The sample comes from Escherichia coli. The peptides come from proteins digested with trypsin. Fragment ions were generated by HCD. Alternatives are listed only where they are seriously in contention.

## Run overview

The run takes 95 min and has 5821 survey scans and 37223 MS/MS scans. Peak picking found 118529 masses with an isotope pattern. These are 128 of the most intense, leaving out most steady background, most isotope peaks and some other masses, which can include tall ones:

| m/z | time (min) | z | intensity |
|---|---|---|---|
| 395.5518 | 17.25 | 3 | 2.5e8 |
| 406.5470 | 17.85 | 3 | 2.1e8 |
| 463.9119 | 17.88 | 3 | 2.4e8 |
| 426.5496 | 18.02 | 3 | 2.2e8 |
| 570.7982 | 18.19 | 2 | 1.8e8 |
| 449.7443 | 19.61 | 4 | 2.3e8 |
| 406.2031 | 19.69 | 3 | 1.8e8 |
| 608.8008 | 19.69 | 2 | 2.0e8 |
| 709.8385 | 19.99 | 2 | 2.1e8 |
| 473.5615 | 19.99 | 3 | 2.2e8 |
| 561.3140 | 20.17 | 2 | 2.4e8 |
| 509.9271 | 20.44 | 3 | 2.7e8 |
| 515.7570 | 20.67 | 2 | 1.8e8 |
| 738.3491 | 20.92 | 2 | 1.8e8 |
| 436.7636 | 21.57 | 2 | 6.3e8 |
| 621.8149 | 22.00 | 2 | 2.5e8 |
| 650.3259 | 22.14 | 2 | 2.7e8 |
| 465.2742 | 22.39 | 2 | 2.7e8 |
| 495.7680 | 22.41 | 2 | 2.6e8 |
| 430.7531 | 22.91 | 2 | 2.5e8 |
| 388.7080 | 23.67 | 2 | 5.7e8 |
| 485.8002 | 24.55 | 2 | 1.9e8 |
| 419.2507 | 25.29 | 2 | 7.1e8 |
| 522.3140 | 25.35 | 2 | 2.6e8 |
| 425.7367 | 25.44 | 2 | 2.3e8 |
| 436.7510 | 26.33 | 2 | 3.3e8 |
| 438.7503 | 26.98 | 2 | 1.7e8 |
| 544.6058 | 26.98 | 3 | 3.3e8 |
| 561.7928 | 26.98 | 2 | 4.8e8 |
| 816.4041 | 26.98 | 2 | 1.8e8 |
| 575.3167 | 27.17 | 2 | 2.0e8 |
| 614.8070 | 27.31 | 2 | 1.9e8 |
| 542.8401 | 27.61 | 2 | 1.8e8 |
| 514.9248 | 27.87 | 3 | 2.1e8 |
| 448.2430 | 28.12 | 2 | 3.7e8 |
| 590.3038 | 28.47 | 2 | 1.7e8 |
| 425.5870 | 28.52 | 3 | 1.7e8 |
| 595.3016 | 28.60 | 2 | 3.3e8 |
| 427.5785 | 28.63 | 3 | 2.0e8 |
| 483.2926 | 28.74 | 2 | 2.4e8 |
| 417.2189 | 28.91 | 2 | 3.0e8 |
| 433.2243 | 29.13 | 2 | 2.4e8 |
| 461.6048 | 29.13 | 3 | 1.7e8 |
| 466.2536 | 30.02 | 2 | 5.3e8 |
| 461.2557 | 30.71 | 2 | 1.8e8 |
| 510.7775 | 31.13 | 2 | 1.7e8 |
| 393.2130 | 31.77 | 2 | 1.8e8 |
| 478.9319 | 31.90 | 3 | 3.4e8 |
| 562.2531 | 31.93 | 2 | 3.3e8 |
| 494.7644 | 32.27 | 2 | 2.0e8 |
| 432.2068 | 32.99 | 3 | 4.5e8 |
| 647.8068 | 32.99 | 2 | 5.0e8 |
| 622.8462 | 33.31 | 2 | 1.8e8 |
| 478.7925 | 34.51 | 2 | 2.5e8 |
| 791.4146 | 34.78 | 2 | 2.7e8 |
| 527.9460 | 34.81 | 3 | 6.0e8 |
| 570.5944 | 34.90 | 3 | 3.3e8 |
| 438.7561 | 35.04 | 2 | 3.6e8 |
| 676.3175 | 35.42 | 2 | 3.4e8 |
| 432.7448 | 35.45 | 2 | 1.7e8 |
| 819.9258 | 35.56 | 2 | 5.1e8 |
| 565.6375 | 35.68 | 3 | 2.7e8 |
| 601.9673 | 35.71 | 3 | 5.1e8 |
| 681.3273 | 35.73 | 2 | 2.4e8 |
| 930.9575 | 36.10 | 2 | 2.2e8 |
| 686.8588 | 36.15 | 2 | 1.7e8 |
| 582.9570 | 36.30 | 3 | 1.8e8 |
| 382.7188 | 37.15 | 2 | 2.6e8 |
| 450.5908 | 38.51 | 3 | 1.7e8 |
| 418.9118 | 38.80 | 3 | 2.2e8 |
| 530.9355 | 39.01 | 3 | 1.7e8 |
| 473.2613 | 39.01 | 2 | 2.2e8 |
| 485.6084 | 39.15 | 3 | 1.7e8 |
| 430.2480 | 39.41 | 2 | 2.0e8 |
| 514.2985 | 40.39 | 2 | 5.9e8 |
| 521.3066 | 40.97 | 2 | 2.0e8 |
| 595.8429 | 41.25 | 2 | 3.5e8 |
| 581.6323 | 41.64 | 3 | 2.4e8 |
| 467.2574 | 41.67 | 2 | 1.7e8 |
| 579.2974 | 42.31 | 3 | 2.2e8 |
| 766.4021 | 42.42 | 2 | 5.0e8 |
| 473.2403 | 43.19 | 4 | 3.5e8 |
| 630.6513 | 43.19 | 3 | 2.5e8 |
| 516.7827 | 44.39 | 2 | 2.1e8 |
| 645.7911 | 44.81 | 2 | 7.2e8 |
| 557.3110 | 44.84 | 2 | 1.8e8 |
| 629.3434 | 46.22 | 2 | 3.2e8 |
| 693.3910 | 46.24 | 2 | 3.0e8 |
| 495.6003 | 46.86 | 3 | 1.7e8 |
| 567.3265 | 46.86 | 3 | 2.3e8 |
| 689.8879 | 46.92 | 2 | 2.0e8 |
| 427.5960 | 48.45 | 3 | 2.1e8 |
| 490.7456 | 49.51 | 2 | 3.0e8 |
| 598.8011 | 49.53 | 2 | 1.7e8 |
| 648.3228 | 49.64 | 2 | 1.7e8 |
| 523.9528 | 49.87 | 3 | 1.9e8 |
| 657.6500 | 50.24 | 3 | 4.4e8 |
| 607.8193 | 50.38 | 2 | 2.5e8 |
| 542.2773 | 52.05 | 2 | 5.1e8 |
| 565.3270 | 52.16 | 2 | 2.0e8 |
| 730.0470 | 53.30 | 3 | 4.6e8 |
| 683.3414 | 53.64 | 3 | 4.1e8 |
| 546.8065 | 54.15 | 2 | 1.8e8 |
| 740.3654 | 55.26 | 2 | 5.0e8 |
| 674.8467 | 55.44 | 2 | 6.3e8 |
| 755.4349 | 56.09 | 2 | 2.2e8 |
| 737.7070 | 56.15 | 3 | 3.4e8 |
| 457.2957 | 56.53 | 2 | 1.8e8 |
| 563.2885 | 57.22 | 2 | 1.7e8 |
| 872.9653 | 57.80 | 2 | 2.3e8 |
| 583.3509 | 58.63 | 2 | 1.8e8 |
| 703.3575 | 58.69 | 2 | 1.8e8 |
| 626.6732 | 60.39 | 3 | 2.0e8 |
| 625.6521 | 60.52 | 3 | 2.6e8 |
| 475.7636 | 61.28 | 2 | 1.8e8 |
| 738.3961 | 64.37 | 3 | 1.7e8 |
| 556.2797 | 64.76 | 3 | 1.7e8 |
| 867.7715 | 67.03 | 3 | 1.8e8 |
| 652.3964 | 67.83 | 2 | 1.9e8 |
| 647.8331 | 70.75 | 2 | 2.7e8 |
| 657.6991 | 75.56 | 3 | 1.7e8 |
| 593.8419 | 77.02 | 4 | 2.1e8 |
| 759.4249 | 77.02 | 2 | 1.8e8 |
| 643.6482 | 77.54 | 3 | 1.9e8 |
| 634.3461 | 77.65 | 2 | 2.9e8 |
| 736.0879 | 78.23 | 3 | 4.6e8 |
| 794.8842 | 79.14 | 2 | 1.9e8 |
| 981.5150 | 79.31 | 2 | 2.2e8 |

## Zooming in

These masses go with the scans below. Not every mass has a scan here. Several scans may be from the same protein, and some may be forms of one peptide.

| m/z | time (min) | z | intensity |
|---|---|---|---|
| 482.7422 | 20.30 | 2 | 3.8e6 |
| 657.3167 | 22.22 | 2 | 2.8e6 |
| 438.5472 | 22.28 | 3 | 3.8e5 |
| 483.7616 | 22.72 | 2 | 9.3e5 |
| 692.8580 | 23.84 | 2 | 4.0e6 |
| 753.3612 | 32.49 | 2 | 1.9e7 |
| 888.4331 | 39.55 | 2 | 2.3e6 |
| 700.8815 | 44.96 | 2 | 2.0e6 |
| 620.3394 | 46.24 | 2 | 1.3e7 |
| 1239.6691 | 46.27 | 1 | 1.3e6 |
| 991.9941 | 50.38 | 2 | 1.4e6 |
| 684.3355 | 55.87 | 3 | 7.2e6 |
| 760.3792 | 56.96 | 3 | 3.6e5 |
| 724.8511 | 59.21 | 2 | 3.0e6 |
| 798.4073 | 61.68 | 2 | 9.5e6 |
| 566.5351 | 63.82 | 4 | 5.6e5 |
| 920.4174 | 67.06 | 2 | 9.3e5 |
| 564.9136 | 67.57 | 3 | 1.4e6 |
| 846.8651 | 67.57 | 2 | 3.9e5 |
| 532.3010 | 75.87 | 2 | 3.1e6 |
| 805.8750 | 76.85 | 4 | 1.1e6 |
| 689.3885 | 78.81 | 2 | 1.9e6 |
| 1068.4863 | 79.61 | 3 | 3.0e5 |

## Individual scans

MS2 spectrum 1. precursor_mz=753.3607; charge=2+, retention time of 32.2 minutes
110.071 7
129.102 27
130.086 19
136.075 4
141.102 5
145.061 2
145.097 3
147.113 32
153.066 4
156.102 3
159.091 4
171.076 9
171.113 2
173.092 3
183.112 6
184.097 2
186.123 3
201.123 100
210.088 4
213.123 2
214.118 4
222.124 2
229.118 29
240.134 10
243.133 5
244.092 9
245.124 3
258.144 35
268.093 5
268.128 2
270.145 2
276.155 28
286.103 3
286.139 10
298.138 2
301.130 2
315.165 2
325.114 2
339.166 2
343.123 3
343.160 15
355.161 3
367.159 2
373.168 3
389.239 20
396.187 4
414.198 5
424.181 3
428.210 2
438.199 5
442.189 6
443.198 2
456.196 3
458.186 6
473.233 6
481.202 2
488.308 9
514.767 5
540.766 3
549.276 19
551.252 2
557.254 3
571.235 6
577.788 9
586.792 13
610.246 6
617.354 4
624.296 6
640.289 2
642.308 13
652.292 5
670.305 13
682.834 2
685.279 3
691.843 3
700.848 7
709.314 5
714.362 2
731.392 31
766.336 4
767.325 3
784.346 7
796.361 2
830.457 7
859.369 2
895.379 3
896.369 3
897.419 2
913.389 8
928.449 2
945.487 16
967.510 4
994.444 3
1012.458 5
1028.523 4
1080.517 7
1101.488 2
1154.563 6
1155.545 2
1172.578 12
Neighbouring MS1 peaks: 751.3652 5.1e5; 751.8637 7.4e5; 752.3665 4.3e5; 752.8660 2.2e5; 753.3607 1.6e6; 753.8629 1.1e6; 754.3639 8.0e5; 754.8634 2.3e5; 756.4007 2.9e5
Putative peptide: DLGSM(cam)DVNEVIEK, tentative; or (cam)-DLGSMDVNEVIEK, doubtful
Source protein: Threonine--tRNA ligase (thrS, Q8XE27), if the peptide is right
Marked peaks (best match): y1 +K at 147.113, y2 +E at 276.155, y3 +I at 389.239, y4 +V at 488.308, y5 +E at 617.354, y6 +N at 731.392, y7 +V at 830.457, y8 +D at 945.487, b2 +DL at 229.118, b3 +G at 286.139, b4 +S at 373.168, y1-H2O at 129.102, y1-NH3 at 130.086, y6-NH3 at 714.362, b3-H2O at 268.128, b4-H2O at 355.161, a2 at 201.123, a3 at 258.144, internal GS at 145.061, internal LG at 171.113, internal VN-CO at 186.123, internal VN at 214.118, internal IE at 243.133, internal NE at 244.092, internal VNE at 343.160, internal DVNE at 458.186

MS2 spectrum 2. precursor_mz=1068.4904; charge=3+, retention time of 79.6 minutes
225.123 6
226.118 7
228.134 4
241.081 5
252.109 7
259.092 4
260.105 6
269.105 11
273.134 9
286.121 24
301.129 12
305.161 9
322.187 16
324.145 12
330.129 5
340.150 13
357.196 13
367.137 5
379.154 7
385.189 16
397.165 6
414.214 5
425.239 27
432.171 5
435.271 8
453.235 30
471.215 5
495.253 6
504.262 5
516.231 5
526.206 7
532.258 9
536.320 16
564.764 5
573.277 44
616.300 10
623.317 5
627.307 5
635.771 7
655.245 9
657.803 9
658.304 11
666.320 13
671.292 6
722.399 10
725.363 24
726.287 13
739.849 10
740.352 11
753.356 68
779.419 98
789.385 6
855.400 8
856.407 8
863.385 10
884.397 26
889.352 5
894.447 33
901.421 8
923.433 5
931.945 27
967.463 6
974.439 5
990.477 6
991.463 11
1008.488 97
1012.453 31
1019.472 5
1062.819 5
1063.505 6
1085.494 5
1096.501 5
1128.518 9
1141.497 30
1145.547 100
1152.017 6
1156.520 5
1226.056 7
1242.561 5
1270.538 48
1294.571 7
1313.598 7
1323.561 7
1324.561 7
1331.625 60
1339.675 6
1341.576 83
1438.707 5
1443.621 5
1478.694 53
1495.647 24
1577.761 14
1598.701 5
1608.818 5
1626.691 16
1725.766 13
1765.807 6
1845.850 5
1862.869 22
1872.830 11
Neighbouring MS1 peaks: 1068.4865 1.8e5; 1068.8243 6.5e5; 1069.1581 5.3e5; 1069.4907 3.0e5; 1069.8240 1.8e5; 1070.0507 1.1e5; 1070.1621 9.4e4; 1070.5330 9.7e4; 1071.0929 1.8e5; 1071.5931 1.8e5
Putative peptide: (pyro)-QLDLYHMQEEAPGMVFWHNDGWTIFR, confident
Source protein: Threonine--tRNA ligase (thrS, Q8XE27)
Marked peaks: y2 +FR at 322.187, y3 +I at 435.271, y4 +T at 536.320, y5 +W at 722.399, y6 +G at 779.419, y7 +D at 894.447, y8 +N at 1008.488, y9 +H at 1145.547, y9++ at 573.277, y10 +W at 1331.625, y10++ at 666.320, y11 +F at 1478.694, y11++ at 739.849, y12 +V at 1577.761, y12++ at 789.385, y14 +GM at 1765.807, y15 +P at 1862.869, y15++ at 931.945, y16++ +A at 967.463, y18++ +EE at 1096.501, y20++ +MQ at 1226.056, y21++ +H at 1294.571, b2 +(pyro)-QL at 225.123, b3 +D at 340.150, b4 +L at 453.235, b5 +Y at 616.300, b6 +H at 753.356, b7 +M at 884.397, b8 +Q at 1012.453, b9 +E at 1141.497, b10 +E at 1270.538, b10++ at 635.771, b11 +A at 1341.576, b11++ at 671.292, b13 +PG at 1495.647, b14 +M at 1626.691, b15 +V at 1725.766, b15++ at 863.385, b16 +F at 1872.830, y2-NH3 at 305.161, y8-H2O at 990.477, y8-NH3 at 991.463, y9-NH3 at 1128.518, y9-NH3++ at 564.764, y10-NH3++ at 657.803, y15-NH3 at 1845.850, y15-NH3++ at 923.433, y19-NH3++ at 1152.017, b11-H2O at 1323.561, b11-NH3 at 1324.561, a4 at 425.239, a6 at 725.363, a7 at 856.407, a14 at 1598.701, prec-NH3+++ at 1062.819, internal APG at 226.118, internal EE-H2O at 241.081, internal HN at 252.109, internal EE at 259.092, internal MQ at 260.105, internal HM at 269.105, internal YH-CO at 273.134, internal PGM at 286.121, internal YH at 301.129, internal WH at 324.145, internal EEA at 330.129, internal HND at 367.137, internal PGMV at 385.189, internal HMQ at 397.165, internal LYH at 414.214, internal YHM at 432.171, internal FWH at 471.215, internal HMQE at 526.206, internal PGMVF at 532.258, y10-NH3++ M+1 at 658.304, y11++ M+1 at 740.352

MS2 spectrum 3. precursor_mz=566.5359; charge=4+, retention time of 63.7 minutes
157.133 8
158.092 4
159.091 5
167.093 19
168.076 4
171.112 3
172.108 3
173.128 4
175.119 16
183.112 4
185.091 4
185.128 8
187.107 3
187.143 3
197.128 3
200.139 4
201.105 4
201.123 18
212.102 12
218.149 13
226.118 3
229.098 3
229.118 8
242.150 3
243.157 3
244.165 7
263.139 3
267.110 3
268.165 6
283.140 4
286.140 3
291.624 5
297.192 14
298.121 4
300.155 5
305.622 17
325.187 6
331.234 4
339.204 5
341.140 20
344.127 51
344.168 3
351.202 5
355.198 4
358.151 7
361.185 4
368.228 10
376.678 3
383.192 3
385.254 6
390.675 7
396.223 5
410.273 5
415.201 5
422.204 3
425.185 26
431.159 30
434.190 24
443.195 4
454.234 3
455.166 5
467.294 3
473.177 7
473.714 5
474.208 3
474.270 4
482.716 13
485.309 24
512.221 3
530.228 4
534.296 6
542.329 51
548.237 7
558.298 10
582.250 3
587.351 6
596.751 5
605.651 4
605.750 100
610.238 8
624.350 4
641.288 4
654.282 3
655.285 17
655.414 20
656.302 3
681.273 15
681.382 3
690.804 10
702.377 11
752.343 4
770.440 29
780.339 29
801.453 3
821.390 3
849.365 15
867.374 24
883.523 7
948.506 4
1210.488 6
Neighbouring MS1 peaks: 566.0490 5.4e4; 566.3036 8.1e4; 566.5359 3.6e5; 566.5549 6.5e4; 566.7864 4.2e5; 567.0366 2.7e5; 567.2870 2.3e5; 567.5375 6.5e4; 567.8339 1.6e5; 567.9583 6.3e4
Putative peptide: (cam)-HYDHAVSPMDVALDIGPGLAK, tentative; or H(cam)YDHAVSPMDVALDIGPGLAK, doubtful
Source protein: Threonine--tRNA ligase (thrS, Q8XE27), if the peptide is right
Marked peaks (best match): y2 +AK at 218.149, y3 +L at 331.234, y5 +PG at 485.309, y5++ at 243.157, y6 +G at 542.329, y7 +I at 655.414, y8 +D at 770.440, y9 +L at 883.523, b2 +(cam)-HY at 358.151, b3 +D at 473.177, b4 +H at 610.238, b4++ at 305.622, b5 +A at 681.273, b5++ at 341.140, b6 +V at 780.339, b6++ at 390.675, b7 +S at 867.374, b7++ at 434.190, b8++ +P at 482.716, b9++ +M at 548.237, b10 +D at 1210.488, b10++ at 605.750, b11++ +V at 655.285, b12++ +A at 690.804, y2-H2O at 200.139, y2-NH3 at 201.123, b3-H2O at 455.166, b7-H2O at 849.365, b7-H2O++ at 425.185, b8-H2O++ at 473.714, b10-H2O++ at 596.751, a1 at 167.093, a6 at 752.343, internal AL-CO at 157.133, internal AV at 171.112, internal SP at 185.091, internal AL at 185.128, internal VS at 187.107, internal PM-CO at 201.105, internal GPG at 212.102, internal PM at 229.098, internal LD at 229.118, internal GLA at 242.150, internal IGP at 268.165, internal DVA at 286.140, internal ALD at 300.155, internal IGPG at 325.187, internal PGLA at 339.204, internal PMD at 344.127, internal AVSP at 355.198, internal DIGP at 383.192, internal VSPM at 415.201, internal SPMD at 431.159, internal PMDV at 443.195

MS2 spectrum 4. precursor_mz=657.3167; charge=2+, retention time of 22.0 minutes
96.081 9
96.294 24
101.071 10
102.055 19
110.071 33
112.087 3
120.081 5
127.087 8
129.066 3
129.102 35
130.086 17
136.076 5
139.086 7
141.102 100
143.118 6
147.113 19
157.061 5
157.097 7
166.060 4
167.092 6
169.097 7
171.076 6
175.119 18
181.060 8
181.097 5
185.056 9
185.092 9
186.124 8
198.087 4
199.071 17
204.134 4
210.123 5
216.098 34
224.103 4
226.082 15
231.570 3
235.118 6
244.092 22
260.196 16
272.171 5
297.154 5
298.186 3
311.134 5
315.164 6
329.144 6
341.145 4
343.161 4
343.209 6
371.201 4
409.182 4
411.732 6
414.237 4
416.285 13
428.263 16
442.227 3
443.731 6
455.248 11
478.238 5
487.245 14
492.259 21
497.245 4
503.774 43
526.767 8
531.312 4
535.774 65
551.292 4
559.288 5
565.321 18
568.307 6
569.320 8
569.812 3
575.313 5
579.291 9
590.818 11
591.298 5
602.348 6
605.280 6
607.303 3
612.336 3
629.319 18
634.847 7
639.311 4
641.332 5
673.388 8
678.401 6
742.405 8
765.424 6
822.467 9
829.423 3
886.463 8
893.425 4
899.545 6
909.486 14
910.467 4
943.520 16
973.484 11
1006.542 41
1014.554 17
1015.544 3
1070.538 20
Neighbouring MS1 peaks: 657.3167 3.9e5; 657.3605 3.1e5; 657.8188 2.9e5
Putative peptide: NEPSGSLHGLM(ox)R, confident
Source protein: Threonine--tRNA ligase (thrS, Q8XE27)
Marked peaks: y1 +R at 175.119, y4 +GLM(ox) at 492.259, y5 +H at 629.319, y6 +L at 742.405, y8 +GS at 886.463, y8++ at 443.731, y9 +S at 973.484, y9++ at 487.245, y10 +P at 1070.538, y10++ at 535.774, b2 +NE at 244.092, b3 +P at 341.145, y4-CH4SO at 428.263, y5-CH4SO at 565.321, y6-CH4SO at 678.401, y8-CH4SO++ at 411.732, y9-CH4SO at 909.486, y9-CH4SO++ at 455.248, y9-H2O++ at 478.238, y10-CH4SO at 1006.542, y10-CH4SO++ at 503.774, y10-H2O++ at 526.767, b2-H2O at 226.082, a2 at 216.098, internal PSGS at 329.144, internal PSGSL at 442.227, internal PSGSLH at 579.291, immonium E at 102.055, immonium H at 110.071, immonium R-NH3 at 112.087

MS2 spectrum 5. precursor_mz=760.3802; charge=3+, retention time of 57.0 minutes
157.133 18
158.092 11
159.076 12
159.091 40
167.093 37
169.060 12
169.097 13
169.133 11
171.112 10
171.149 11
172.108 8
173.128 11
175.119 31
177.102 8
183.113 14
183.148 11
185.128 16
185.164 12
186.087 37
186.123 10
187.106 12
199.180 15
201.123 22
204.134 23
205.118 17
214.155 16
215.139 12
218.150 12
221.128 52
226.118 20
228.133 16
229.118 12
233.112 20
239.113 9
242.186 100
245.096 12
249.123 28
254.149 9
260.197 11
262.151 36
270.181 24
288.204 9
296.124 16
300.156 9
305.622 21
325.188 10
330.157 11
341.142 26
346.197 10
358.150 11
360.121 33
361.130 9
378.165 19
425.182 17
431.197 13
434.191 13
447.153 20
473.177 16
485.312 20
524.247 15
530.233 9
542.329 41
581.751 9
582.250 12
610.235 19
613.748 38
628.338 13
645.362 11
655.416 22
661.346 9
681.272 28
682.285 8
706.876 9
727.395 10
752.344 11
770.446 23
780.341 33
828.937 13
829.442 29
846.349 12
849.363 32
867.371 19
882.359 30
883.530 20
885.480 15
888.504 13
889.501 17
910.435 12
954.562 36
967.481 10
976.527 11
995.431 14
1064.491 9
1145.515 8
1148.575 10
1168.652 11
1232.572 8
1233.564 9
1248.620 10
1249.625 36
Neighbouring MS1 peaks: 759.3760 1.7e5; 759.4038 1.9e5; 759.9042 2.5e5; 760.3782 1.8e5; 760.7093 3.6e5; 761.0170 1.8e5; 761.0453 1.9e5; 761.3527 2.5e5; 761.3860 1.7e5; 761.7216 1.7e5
Putative peptide: (cam)-HYDHAVSPM(ox)DVALDIGPGLAK, doubtful; or H(cam)YDHAVSPM(ox)DVALDIGPGLAK, doubtful
Source protein: Threonine--tRNA ligase (thrS, Q8XE27), if the peptide is right
Marked peaks (best match): y2 +AK at 218.150, y5 +PGL at 485.312, y6 +G at 542.329, y7 +I at 655.416, y8 +D at 770.446, y9 +L at 883.530, y10 +A at 954.562, y12 +DV at 1168.652, y14++ +PM(ox) at 706.876, b2 +(cam)-HY at 358.150, b3 +D at 473.177, b4 +H at 610.235, b4++ at 305.622, b5 +A at 681.272, b5++ at 341.142, b6 +V at 780.341, b7 +S at 867.371, b7++ at 434.191, b10++ +PM(ox)D at 613.748, y2-NH3 at 201.123, b7-H2O at 849.363, b7-H2O++ at 425.182, a1 at 167.093, a2 at 330.157, a6 at 752.344, internal ALD at 300.156, internal IGPG at 325.188, internal PM(ox)D at 360.121, internal VSPM(ox) at 431.197, internal SPM(ox)D at 447.153

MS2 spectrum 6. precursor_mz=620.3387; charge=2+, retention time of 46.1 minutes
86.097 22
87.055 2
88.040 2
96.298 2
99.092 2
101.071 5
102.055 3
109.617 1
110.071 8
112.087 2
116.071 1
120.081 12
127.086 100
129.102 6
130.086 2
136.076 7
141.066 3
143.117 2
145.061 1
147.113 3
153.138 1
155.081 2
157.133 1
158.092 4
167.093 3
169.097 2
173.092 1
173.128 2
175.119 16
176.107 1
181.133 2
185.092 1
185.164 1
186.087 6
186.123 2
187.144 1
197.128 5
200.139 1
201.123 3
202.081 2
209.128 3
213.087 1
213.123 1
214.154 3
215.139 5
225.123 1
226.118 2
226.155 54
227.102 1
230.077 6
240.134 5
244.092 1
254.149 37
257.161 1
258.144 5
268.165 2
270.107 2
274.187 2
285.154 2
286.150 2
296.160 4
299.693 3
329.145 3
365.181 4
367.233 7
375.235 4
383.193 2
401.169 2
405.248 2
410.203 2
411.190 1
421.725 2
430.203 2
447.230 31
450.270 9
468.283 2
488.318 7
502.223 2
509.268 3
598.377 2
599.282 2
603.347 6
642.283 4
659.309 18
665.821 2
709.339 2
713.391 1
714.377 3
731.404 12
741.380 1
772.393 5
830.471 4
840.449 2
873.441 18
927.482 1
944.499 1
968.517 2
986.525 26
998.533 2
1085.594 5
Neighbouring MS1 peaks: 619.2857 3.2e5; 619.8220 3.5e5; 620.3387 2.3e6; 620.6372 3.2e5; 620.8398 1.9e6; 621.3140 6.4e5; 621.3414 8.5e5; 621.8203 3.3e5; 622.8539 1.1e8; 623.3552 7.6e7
Putative peptide: (cam)-PVITLPDGSQR, fairly confident
Source protein: Threonine--tRNA ligase (thrS, Q8XE27)
Marked peaks: y1 +R at 175.119, y4 +GSQ at 447.230, y6 +PD at 659.309, y7 +L at 772.393, y8 +T at 873.441, y9 +I at 986.525, y10 +V at 1085.594, b1 +(cam)-P at 155.081, b2 +V at 254.149, b3 +I at 367.233, b4 +T at 468.283, y1-NH3 at 158.092, y2-NH3 at 286.150, y4-NH3 at 430.203, y6-NH3 at 642.283, y9-H2O at 968.517, b4-H2O at 450.270, a1 at 127.086, a2 at 226.155, internal GS at 145.061, internal PD-CO at 185.092, internal IT-CO at 187.144, internal IT-H2O at 197.128, internal PD at 213.087, internal IT at 215.139, internal PDG at 270.107, internal LPDG at 383.193, immonium L/I at 86.097, immonium D at 88.040, immonium Q at 101.071, immonium R-NH3 at 112.087

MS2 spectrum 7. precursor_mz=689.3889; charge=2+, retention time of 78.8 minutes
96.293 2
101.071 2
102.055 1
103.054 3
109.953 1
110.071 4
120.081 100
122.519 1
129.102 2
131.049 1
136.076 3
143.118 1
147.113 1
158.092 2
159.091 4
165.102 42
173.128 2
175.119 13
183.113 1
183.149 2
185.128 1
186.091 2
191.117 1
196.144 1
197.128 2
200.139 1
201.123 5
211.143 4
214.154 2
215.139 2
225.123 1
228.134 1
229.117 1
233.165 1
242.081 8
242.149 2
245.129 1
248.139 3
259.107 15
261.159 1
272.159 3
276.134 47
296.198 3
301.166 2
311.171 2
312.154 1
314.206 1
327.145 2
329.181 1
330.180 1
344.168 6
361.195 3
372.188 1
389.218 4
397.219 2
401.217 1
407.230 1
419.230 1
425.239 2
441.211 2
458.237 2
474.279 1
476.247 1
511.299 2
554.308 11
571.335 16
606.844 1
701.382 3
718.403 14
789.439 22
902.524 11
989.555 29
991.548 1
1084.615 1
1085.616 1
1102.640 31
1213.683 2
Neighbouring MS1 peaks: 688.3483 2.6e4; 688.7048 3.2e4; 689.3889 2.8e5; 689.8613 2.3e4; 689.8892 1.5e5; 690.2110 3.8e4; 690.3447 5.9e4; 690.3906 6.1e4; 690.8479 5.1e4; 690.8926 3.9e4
Putative peptide: FQLSLAFPLWR, confident
Source protein: Phospholipase A1 (pldA, P0A922)
Marked peaks: y1 +R at 175.119, y2 +W at 361.195, y3 +L at 474.279, y4 +P at 571.335, y5 +F at 718.403, y6 +A at 789.439, y7 +L at 902.524, y8 +S at 989.555, y9 +L at 1102.640, b2 +FQ at 276.134, b3 +L at 389.218, b4 +S at 476.247, y1-NH3 at 158.092, y2-NH3 at 344.168, y4-NH3 at 554.308, y5-NH3 at 701.382, y9-NH3 at 1085.616, y10-H2O++ at 606.844, b2-NH3 at 259.107, b3-NH3 at 372.188, b4-H2O at 458.237, a2 at 248.139, internal LS-CO at 173.128, internal LS-H2O at 183.113, internal PL-CO at 183.149, internal LA at 185.128, internal LS at 201.123, internal PL at 211.143, internal QL-CO at 214.154, internal QL at 242.149, internal FP at 245.129, internal SLA at 272.159, internal LSL-H2O at 296.198, internal QLS-H2O at 311.171, internal LSL at 314.206, internal QLS at 329.181, internal SLAF at 419.230, immonium Q at 101.071, immonium F at 120.081, immonium W at 159.091

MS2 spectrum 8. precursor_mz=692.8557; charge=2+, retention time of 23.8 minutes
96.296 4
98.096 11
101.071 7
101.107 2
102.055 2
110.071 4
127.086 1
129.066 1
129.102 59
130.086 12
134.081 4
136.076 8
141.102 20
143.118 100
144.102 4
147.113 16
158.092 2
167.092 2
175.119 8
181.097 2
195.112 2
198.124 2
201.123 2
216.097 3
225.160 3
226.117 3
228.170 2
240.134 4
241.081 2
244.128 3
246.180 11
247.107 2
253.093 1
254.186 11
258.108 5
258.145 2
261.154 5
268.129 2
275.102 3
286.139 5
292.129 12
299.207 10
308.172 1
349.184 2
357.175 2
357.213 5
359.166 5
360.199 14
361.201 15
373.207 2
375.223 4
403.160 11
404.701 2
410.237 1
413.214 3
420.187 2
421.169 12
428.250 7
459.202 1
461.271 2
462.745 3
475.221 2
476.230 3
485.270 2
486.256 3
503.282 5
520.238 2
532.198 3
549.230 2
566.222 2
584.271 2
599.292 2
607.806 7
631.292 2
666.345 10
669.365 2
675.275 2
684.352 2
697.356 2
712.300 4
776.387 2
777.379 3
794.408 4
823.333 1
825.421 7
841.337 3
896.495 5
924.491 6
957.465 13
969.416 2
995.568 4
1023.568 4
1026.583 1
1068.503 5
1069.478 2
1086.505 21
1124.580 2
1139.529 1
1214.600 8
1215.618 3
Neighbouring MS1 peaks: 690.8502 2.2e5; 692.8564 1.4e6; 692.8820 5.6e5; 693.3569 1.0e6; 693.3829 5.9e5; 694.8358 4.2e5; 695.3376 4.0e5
Putative peptide: (cam)-LKEYQYQEVK, fairly confident
Source protein: Threonine--tRNA ligase (thrS, Q8XE27)
Marked peaks: y1 +K at 147.113, y2 +V at 246.180, y3 +E at 375.223, y4 +Q at 503.282, y5 +Y at 666.345, y6 +Q at 794.408, y7 +Y at 957.465, y8 +E at 1086.505, y9 +K at 1214.600, y9++ at 607.806, b2 +(cam)-LK at 299.207, b3 +E at 428.250, b8 at 1139.529, y1-H2O at 129.102, y1-NH3 at 130.086, y2-H2O at 228.170, y3-H2O at 357.213, y4-H2O at 485.270, y4-NH3 at 486.256, y6-H2O at 776.387, y6-NH3 at 777.379, y8-H2O at 1068.503, y8-NH3 at 1069.478, y9-NH3++ at 599.292, b3-H2O at 410.237, a1 at 143.118, internal KE-H2O at 240.134, internal QE at 258.108, internal KE at 258.145, internal YQ at 292.129, internal QEV at 357.175, internal EYQ-H2O at 403.160, internal QYQ at 420.187, internal EYQ at 421.169, internal YQEV at 520.238, internal QYQE at 549.230, immonium Q at 101.071, immonium K at 101.107, immonium E at 102.055, immonium Y at 136.076

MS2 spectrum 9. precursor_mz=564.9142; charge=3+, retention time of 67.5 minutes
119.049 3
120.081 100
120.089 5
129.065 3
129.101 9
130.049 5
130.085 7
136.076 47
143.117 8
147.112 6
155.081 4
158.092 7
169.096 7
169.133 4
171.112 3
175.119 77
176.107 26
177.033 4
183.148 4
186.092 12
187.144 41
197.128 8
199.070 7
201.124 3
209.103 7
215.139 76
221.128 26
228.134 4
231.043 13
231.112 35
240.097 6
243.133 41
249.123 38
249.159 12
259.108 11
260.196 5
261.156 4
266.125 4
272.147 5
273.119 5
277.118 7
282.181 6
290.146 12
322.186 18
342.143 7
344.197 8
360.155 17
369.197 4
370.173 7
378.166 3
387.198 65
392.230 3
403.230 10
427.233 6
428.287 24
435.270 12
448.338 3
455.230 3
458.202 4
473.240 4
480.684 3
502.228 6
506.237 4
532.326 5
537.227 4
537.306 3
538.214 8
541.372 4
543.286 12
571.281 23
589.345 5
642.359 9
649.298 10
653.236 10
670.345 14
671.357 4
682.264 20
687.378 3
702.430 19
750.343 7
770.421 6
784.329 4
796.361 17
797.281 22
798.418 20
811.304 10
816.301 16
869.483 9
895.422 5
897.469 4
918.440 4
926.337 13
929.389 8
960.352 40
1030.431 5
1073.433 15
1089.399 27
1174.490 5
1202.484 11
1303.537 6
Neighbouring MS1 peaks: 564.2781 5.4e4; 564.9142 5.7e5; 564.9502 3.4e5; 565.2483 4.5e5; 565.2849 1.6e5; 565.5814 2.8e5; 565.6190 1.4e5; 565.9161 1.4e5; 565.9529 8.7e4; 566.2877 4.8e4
Putative peptide: IEFTLYDC(gsh)LDR, fairly confident
Source protein: Threonine--tRNA ligase (thrS, Q8XE27)
Marked peaks: y1 +R at 175.119, y2 +D at 290.146, y3 +L at 403.230, y4 +C(gsh) at 811.304, y5 +D at 926.337, y6 +Y at 1089.399, y7 +L at 1202.484, y8 +T at 1303.537, b2 +IE at 243.133, y1-NH3 at 158.092, y2-NH3 at 273.119, b4-H2O at 473.240, a2 at 215.139, internal EFT-H2O at 360.155, internal EFT at 378.166, immonium F at 120.081, immonium Y at 136.076

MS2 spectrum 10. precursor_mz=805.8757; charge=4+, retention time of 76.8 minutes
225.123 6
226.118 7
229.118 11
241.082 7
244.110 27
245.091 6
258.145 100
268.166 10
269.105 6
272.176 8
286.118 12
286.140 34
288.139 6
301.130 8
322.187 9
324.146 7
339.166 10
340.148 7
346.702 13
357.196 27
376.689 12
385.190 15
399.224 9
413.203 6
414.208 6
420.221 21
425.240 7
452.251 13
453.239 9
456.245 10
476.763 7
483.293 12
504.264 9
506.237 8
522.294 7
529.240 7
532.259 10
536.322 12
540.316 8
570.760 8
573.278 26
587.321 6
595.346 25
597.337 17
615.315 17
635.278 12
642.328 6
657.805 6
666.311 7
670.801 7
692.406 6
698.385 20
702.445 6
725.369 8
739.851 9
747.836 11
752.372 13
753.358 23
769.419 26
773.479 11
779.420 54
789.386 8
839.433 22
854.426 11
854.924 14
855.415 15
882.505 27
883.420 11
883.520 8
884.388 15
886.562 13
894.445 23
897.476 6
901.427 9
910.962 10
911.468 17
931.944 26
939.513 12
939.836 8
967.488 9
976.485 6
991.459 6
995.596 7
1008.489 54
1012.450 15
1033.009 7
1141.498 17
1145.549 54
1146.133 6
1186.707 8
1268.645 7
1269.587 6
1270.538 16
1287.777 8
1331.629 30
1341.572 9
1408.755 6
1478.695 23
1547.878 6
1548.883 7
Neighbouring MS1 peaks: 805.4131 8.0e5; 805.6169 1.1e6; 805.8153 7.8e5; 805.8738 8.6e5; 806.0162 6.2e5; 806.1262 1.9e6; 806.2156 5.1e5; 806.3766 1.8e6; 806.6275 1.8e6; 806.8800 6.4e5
Compared with scan 2, this peptide measures about 17.02 Da heavier. Shared peaks include scan 2's y9, y9++, y10, y10++, y11, y11++, y12++ and y15++. Shifted by that mass: that scan's b7 to 901.427.
Putative peptide: QLDLYHMQEEAPGMVFWHNDGWTIFR, fairly confident
Source protein: Threonine--tRNA ligase (thrS, Q8XE27)
Marked peaks: y2 +FR at 322.187, y4 +TI at 536.322, y6 +GW at 779.420, y7 +D at 894.445, y8 +N at 1008.489, y9 +H at 1145.549, y9++ at 573.278, y10 +W at 1331.629, y10++ at 666.311, y11 +F at 1478.695, y11++ at 739.851, y12++ +V at 789.386, y14++ +GM at 883.420, y15++ +P at 931.944, b7 at 901.427, y8-NH3 at 991.459, y10-NH3++ at 657.805, b2-NH3 at 225.123, b3-H2O at 339.166, b3-NH3 at 340.148, b4-H2O at 452.251, b4-NH3 at 453.239, b5-H2O at 615.315, b6-H2O at 752.372, b6-NH3 at 753.358, b6-H2O++ at 376.689, b7-NH3 at 884.388, b8-NH3 at 1012.450, b8-H2O++ at 506.237, b9-NH3 at 1141.498, b9-H2O++ at 570.760, b10-NH3 at 1270.538, b10-H2O++ at 635.278, b11-NH3 at 1341.572, b11-H2O++ at 670.801, b13-H2O++ at 747.836, internal APG at 226.118, internal LD at 229.118, internal GW at 244.110, internal HM at 269.105, internal GMV at 288.139, internal YH at 301.130, internal WH at 324.146, internal PGMV at 385.190, internal DLYH at 529.240, internal PGMVF at 532.259

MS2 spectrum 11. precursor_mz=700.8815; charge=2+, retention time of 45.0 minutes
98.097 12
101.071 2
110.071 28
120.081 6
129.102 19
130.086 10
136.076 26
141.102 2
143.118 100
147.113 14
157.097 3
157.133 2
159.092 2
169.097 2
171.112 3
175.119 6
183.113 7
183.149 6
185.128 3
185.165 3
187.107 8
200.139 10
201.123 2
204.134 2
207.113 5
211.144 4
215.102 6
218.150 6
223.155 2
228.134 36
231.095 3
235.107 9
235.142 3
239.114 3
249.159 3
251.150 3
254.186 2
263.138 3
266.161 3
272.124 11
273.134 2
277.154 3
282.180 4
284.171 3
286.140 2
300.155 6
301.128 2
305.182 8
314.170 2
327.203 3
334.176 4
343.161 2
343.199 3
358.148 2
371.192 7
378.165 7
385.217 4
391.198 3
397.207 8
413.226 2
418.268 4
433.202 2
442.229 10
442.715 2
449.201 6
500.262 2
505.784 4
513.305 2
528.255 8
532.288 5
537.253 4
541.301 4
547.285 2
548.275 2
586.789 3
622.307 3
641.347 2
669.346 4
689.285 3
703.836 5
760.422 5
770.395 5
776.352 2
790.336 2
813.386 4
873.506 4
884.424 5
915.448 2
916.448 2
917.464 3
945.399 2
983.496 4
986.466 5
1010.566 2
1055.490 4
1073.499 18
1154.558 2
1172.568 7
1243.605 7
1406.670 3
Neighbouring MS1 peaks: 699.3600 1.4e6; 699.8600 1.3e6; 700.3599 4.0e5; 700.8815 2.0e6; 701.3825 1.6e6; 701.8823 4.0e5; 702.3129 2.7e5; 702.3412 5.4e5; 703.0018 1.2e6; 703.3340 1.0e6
Putative peptide: (cam)-IGYHLGDAVLSAK, fairly confident
Source protein: Phospholipase A1 (pldA, P0A922)
Marked peaks: y1 +K at 147.113, y2 +A at 218.150, y3 +S at 305.182, y4 +L at 418.268, y8 at 760.422, y9 +L at 873.506, y10 +H at 1010.566, y10++ at 505.784, b1 +(cam)-I at 171.112, b2 +G at 228.134, b3 +Y at 391.198, b4 +H at 528.255, b5 +L at 641.347, b7 +GD at 813.386, b8 +A at 884.424, b8++ at 442.715, b9 +V at 983.496, y1-H2O at 129.102, y1-NH3 at 130.086, y2-NH3 at 201.123, y7-H2O++ at 343.199, a1 at 143.118, a2 at 200.139, a4 at 500.262, internal HL-CO at 223.155, internal HL at 251.150, internal YH-CO at 273.134, internal LGD at 286.140, internal YH at 301.128, internal GDAV at 343.161, internal GYH at 358.148, immonium H at 110.071, immonium Y at 136.076

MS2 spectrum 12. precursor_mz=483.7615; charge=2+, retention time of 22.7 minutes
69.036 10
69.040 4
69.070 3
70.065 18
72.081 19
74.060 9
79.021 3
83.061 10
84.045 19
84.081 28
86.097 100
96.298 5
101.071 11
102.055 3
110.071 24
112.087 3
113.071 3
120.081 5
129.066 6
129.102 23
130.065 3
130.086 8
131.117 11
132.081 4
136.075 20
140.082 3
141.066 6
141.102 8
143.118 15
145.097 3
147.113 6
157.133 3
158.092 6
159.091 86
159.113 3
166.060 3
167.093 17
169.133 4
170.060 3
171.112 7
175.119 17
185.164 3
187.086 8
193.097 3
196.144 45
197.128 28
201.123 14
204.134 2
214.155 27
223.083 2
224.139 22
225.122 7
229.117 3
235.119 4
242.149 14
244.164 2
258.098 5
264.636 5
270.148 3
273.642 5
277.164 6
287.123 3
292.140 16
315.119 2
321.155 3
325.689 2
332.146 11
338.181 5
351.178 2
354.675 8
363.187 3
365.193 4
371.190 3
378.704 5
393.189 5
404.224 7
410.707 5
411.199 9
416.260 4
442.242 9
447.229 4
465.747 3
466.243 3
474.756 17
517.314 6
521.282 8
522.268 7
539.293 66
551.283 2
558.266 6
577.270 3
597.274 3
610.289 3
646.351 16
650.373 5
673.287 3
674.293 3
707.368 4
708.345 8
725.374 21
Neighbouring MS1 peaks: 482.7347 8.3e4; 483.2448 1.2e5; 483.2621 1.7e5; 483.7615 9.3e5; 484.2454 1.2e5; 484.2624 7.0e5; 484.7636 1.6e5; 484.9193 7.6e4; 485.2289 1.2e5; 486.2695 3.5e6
Putative peptide: no confident match

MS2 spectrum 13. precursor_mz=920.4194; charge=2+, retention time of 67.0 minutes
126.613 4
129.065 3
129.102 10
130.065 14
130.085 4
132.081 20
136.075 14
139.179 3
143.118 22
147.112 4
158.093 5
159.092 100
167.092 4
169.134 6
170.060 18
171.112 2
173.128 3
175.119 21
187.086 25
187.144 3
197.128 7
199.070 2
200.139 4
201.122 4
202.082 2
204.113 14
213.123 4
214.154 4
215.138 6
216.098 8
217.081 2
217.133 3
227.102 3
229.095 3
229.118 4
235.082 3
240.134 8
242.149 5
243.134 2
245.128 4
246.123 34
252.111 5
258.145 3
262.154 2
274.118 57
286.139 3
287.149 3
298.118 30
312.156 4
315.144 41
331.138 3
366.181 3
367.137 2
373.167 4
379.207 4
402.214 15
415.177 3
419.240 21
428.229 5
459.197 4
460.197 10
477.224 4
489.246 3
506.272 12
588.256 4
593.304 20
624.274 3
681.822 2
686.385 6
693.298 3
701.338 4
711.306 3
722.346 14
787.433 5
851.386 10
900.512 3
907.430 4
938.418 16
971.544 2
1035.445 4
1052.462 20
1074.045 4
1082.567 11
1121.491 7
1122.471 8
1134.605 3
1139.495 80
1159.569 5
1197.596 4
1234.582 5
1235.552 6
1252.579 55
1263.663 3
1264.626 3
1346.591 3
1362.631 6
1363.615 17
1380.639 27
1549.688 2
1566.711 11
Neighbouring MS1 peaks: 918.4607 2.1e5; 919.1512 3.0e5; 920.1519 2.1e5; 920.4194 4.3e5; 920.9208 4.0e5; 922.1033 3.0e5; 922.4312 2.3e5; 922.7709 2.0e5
Putative peptide: SWWQLSNSEESSPFR, confident
Source protein: Phospholipase A1 (pldA, P0A922)
Marked peaks: y1 +R at 175.119, y3 +PF at 419.240, y4 +S at 506.272, y5 +S at 593.304, y6 +E at 722.346, y7 +E at 851.386, y8 +S at 938.418, y9 +N at 1052.462, y10 +S at 1139.495, y11 +L at 1252.579, y12 +Q at 1380.639, y13 +W at 1566.711, b2 +SW at 274.118, b3 +W at 460.197, b4 +Q at 588.256, b5 +L at 701.338, y1-NH3 at 158.093, y3-NH3 at 402.214, y4-NH3 at 489.246, y9-NH3 at 1035.445, y10-H2O at 1121.491, y10-NH3 at 1122.471, y11-NH3 at 1235.552, y12-H2O at 1362.631, y12-NH3 at 1363.615, y12-H2O++ at 681.822, y13-NH3 at 1549.688, a2 at 246.123, internal LS-CO at 173.128, internal SE-H2O at 199.070, internal LS at 201.122, internal SN at 202.082, internal QL-CO at 214.154, internal SE at 217.081, internal PF-CO at 217.133, internal QL at 242.149, internal PF at 245.128, internal WQ-CO at 287.149, internal WQ at 315.144, internal WW at 373.167, internal WQL at 428.229, immonium W at 159.092

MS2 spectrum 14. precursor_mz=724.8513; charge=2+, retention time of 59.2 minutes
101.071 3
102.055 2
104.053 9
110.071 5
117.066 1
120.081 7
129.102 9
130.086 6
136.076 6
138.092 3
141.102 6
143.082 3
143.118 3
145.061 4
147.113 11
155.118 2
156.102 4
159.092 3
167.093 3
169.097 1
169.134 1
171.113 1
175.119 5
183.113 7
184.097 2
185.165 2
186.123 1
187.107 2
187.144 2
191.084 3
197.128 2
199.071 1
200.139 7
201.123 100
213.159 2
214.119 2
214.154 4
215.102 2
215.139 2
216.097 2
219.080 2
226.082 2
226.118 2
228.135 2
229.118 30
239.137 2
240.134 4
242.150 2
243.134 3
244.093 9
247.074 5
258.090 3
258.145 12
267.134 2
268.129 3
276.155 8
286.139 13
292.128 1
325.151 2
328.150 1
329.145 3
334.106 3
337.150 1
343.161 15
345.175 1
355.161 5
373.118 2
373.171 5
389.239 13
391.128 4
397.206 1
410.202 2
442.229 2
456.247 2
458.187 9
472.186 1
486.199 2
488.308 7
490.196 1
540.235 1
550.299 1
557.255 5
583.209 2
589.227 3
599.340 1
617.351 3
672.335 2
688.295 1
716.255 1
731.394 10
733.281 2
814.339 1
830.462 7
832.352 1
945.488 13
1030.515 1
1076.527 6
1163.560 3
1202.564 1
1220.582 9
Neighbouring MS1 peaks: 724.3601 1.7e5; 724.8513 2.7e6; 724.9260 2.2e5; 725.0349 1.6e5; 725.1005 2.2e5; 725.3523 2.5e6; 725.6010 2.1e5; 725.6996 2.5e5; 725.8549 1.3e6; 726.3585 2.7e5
Putative peptide: DLGSMDVNEVIEK, confident
Source protein: Threonine--tRNA ligase (thrS, Q8XE27)
Marked peaks: y1 +K at 147.113, y2 +E at 276.155, y3 +I at 389.239, y4 +V at 488.308, y5 +E at 617.351, y6 +N at 731.394, y7 +V at 830.462, y8 +D at 945.488, y9 +M at 1076.527, y10 +S at 1163.560, y11 +G at 1220.582, b2 +DL at 229.118, b3 +G at 286.139, b4 +S at 373.171, b8 at 832.352, y1-H2O at 129.102, y1-NH3 at 130.086, y5-H2O at 599.340, y11-H2O at 1202.564, b3-H2O at 268.129, b4-H2O at 355.161, b5-H2O at 486.199, b8-H2O at 814.339, a2 at 201.123, a3 at 258.145, a4 at 345.175, internal GS-CO at 117.066, internal LG-CO at 143.118, internal GS at 145.061, internal LG at 171.113, internal VI-CO at 185.165, internal VN-CO at 186.123, internal DV-CO at 187.107, internal SM-CO at 191.084, internal VI at 213.159, internal VN at 214.119, internal DV at 215.102, internal IE-CO at 215.139, internal NE-CO at 216.097, internal SM at 219.080, internal NE-H2O at 226.082, internal IE at 243.134, internal NE at 244.093, internal MD at 247.074, internal VNE-H2O at 325.151, internal DVN at 329.145, internal SMD at 334.106, internal VNE at 343.161, internal GSMD at 391.128, internal VNEV at 442.229, internal NEVI at 456.247, internal DVNE at 458.187, immonium E at 102.055, immonium M at 104.053

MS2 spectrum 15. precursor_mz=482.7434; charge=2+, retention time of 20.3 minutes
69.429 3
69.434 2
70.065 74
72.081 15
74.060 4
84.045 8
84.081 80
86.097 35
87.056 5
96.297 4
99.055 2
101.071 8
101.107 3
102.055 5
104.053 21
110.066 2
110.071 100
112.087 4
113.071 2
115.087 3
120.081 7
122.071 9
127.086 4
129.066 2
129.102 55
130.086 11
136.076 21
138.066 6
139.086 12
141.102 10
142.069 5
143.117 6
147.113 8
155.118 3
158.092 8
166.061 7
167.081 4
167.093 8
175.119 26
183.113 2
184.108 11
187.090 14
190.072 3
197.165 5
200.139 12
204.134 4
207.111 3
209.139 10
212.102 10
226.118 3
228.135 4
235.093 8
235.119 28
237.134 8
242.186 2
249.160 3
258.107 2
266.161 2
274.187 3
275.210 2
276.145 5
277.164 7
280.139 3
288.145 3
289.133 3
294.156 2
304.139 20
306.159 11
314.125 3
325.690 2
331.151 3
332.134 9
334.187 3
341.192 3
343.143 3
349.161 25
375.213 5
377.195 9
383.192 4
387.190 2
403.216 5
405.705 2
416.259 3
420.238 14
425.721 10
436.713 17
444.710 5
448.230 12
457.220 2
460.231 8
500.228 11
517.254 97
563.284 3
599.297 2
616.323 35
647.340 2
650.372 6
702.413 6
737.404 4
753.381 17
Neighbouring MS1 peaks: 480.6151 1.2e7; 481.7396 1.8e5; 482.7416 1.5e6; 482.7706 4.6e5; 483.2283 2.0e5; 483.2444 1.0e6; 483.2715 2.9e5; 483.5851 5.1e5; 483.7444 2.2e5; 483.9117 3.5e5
Putative peptide: (cam)-GPHVPNMR, fairly confident
Source protein: Threonine--tRNA ligase (thrS, Q8XE27)
Marked peaks: y1 +R at 175.119, y2 +M at 306.159, y4 +PN at 517.254, y5 +V at 616.323, y6 +H at 753.381, y6++ at 377.195, y7++ +P at 425.721, b2 +(cam)-GP at 212.102, b3 +H at 349.161, b4 +V at 448.230, y1-NH3 at 158.092, y2-NH3 at 289.133, y4-NH3 at 500.228, y5-NH3 at 599.297, b3-H2O at 331.151, a1 at 87.056, a2 at 184.108, internal HV-CO at 209.139, internal PH at 235.119, internal HV at 237.134, internal PHV at 334.187, internal PNM at 343.143, immonium P at 70.065, immonium V at 72.081, immonium M at 104.053, immonium H at 110.071, immonium R-NH3 at 112.087

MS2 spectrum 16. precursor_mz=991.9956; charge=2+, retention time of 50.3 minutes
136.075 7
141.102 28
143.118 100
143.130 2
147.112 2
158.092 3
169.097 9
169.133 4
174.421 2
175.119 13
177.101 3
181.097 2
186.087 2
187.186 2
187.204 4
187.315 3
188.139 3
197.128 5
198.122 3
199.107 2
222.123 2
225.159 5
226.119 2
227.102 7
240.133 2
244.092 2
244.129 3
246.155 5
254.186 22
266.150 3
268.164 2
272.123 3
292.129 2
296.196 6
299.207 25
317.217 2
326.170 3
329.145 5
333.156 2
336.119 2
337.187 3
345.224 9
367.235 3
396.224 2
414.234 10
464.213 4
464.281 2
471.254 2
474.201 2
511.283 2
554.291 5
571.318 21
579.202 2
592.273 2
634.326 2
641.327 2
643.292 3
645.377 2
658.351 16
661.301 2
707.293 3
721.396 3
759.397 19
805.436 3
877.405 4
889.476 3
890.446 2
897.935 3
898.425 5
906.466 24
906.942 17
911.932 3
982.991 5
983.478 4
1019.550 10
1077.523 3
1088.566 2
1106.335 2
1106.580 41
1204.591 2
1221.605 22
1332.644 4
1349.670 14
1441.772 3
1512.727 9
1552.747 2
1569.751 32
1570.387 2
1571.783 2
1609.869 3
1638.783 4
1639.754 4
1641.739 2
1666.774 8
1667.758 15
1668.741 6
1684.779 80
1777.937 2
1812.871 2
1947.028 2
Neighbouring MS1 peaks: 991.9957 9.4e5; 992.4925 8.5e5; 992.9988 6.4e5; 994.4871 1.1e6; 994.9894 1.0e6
Putative peptide: unknown

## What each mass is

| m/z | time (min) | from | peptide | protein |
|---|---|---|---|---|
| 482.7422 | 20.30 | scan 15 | (cam)-GPHVPNMR | thrS |
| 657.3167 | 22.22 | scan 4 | NEPSGSLHGLM(ox)R | thrS |
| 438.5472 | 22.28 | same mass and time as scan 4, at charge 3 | NEPSGSLHGLM(ox)R | thrS |
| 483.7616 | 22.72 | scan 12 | not assigned | - |
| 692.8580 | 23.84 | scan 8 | (cam)-LKEYQYQEVK | thrS |
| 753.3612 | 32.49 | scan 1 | DLGSM(cam)DVNEVIEK (uncertain) | thrS, if the peptide is right |
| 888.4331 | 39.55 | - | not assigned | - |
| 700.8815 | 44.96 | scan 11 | (cam)-IGYHLGDAVLSAK | pldA |
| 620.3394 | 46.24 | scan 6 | (cam)-PVITLPDGSQR | thrS |
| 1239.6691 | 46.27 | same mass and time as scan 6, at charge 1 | (cam)-PVITLPDGSQR | thrS |
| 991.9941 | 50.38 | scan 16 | not assigned | - |
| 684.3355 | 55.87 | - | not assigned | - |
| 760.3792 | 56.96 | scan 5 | (cam)-HYDHAVSPM(ox)DVALDIGPGLAK (only a guess) | thrS, if the peptide is right |
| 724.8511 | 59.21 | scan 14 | DLGSMDVNEVIEK | thrS |
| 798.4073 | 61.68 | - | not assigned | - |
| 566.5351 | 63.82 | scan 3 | (cam)-HYDHAVSPMDVALDIGPGLAK (only a guess) | thrS, if the peptide is right |
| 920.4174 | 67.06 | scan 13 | SWWQLSNSEESSPFR | pldA |
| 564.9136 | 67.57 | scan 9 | IEFTLYDC(gsh)LDR | thrS |
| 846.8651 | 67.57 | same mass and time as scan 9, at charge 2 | IEFTLYDC(gsh)LDR | thrS |
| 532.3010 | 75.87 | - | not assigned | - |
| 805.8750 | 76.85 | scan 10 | QLDLYHMQEEAPGMVFWHNDGWTIFR | thrS |
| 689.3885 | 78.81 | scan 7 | FQLSLAFPLWR | pldA |
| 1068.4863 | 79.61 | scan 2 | (pyro)-QLDLYHMQEEAPGMVFWHNDGWTIFR | thrS |

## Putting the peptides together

- Scans 2, 4, 6, 8, 9, 10, 14 and 15: 7 peptides of Threonine--tRNA ligase (thrS, Q8XE27). These scans cover residues 2-12, 184-191, 250-275, 285-294, 364-375, 466-476 and 615-627 of its 642 residues. Scans 1, 3 and 5 may belong here too.
- Scans 7, 11 and 13: 3 peptides of Phospholipase A1 (pldA, P0A922). These scans cover residues 89-99, 116-130 and 219-231 of its 289 residues.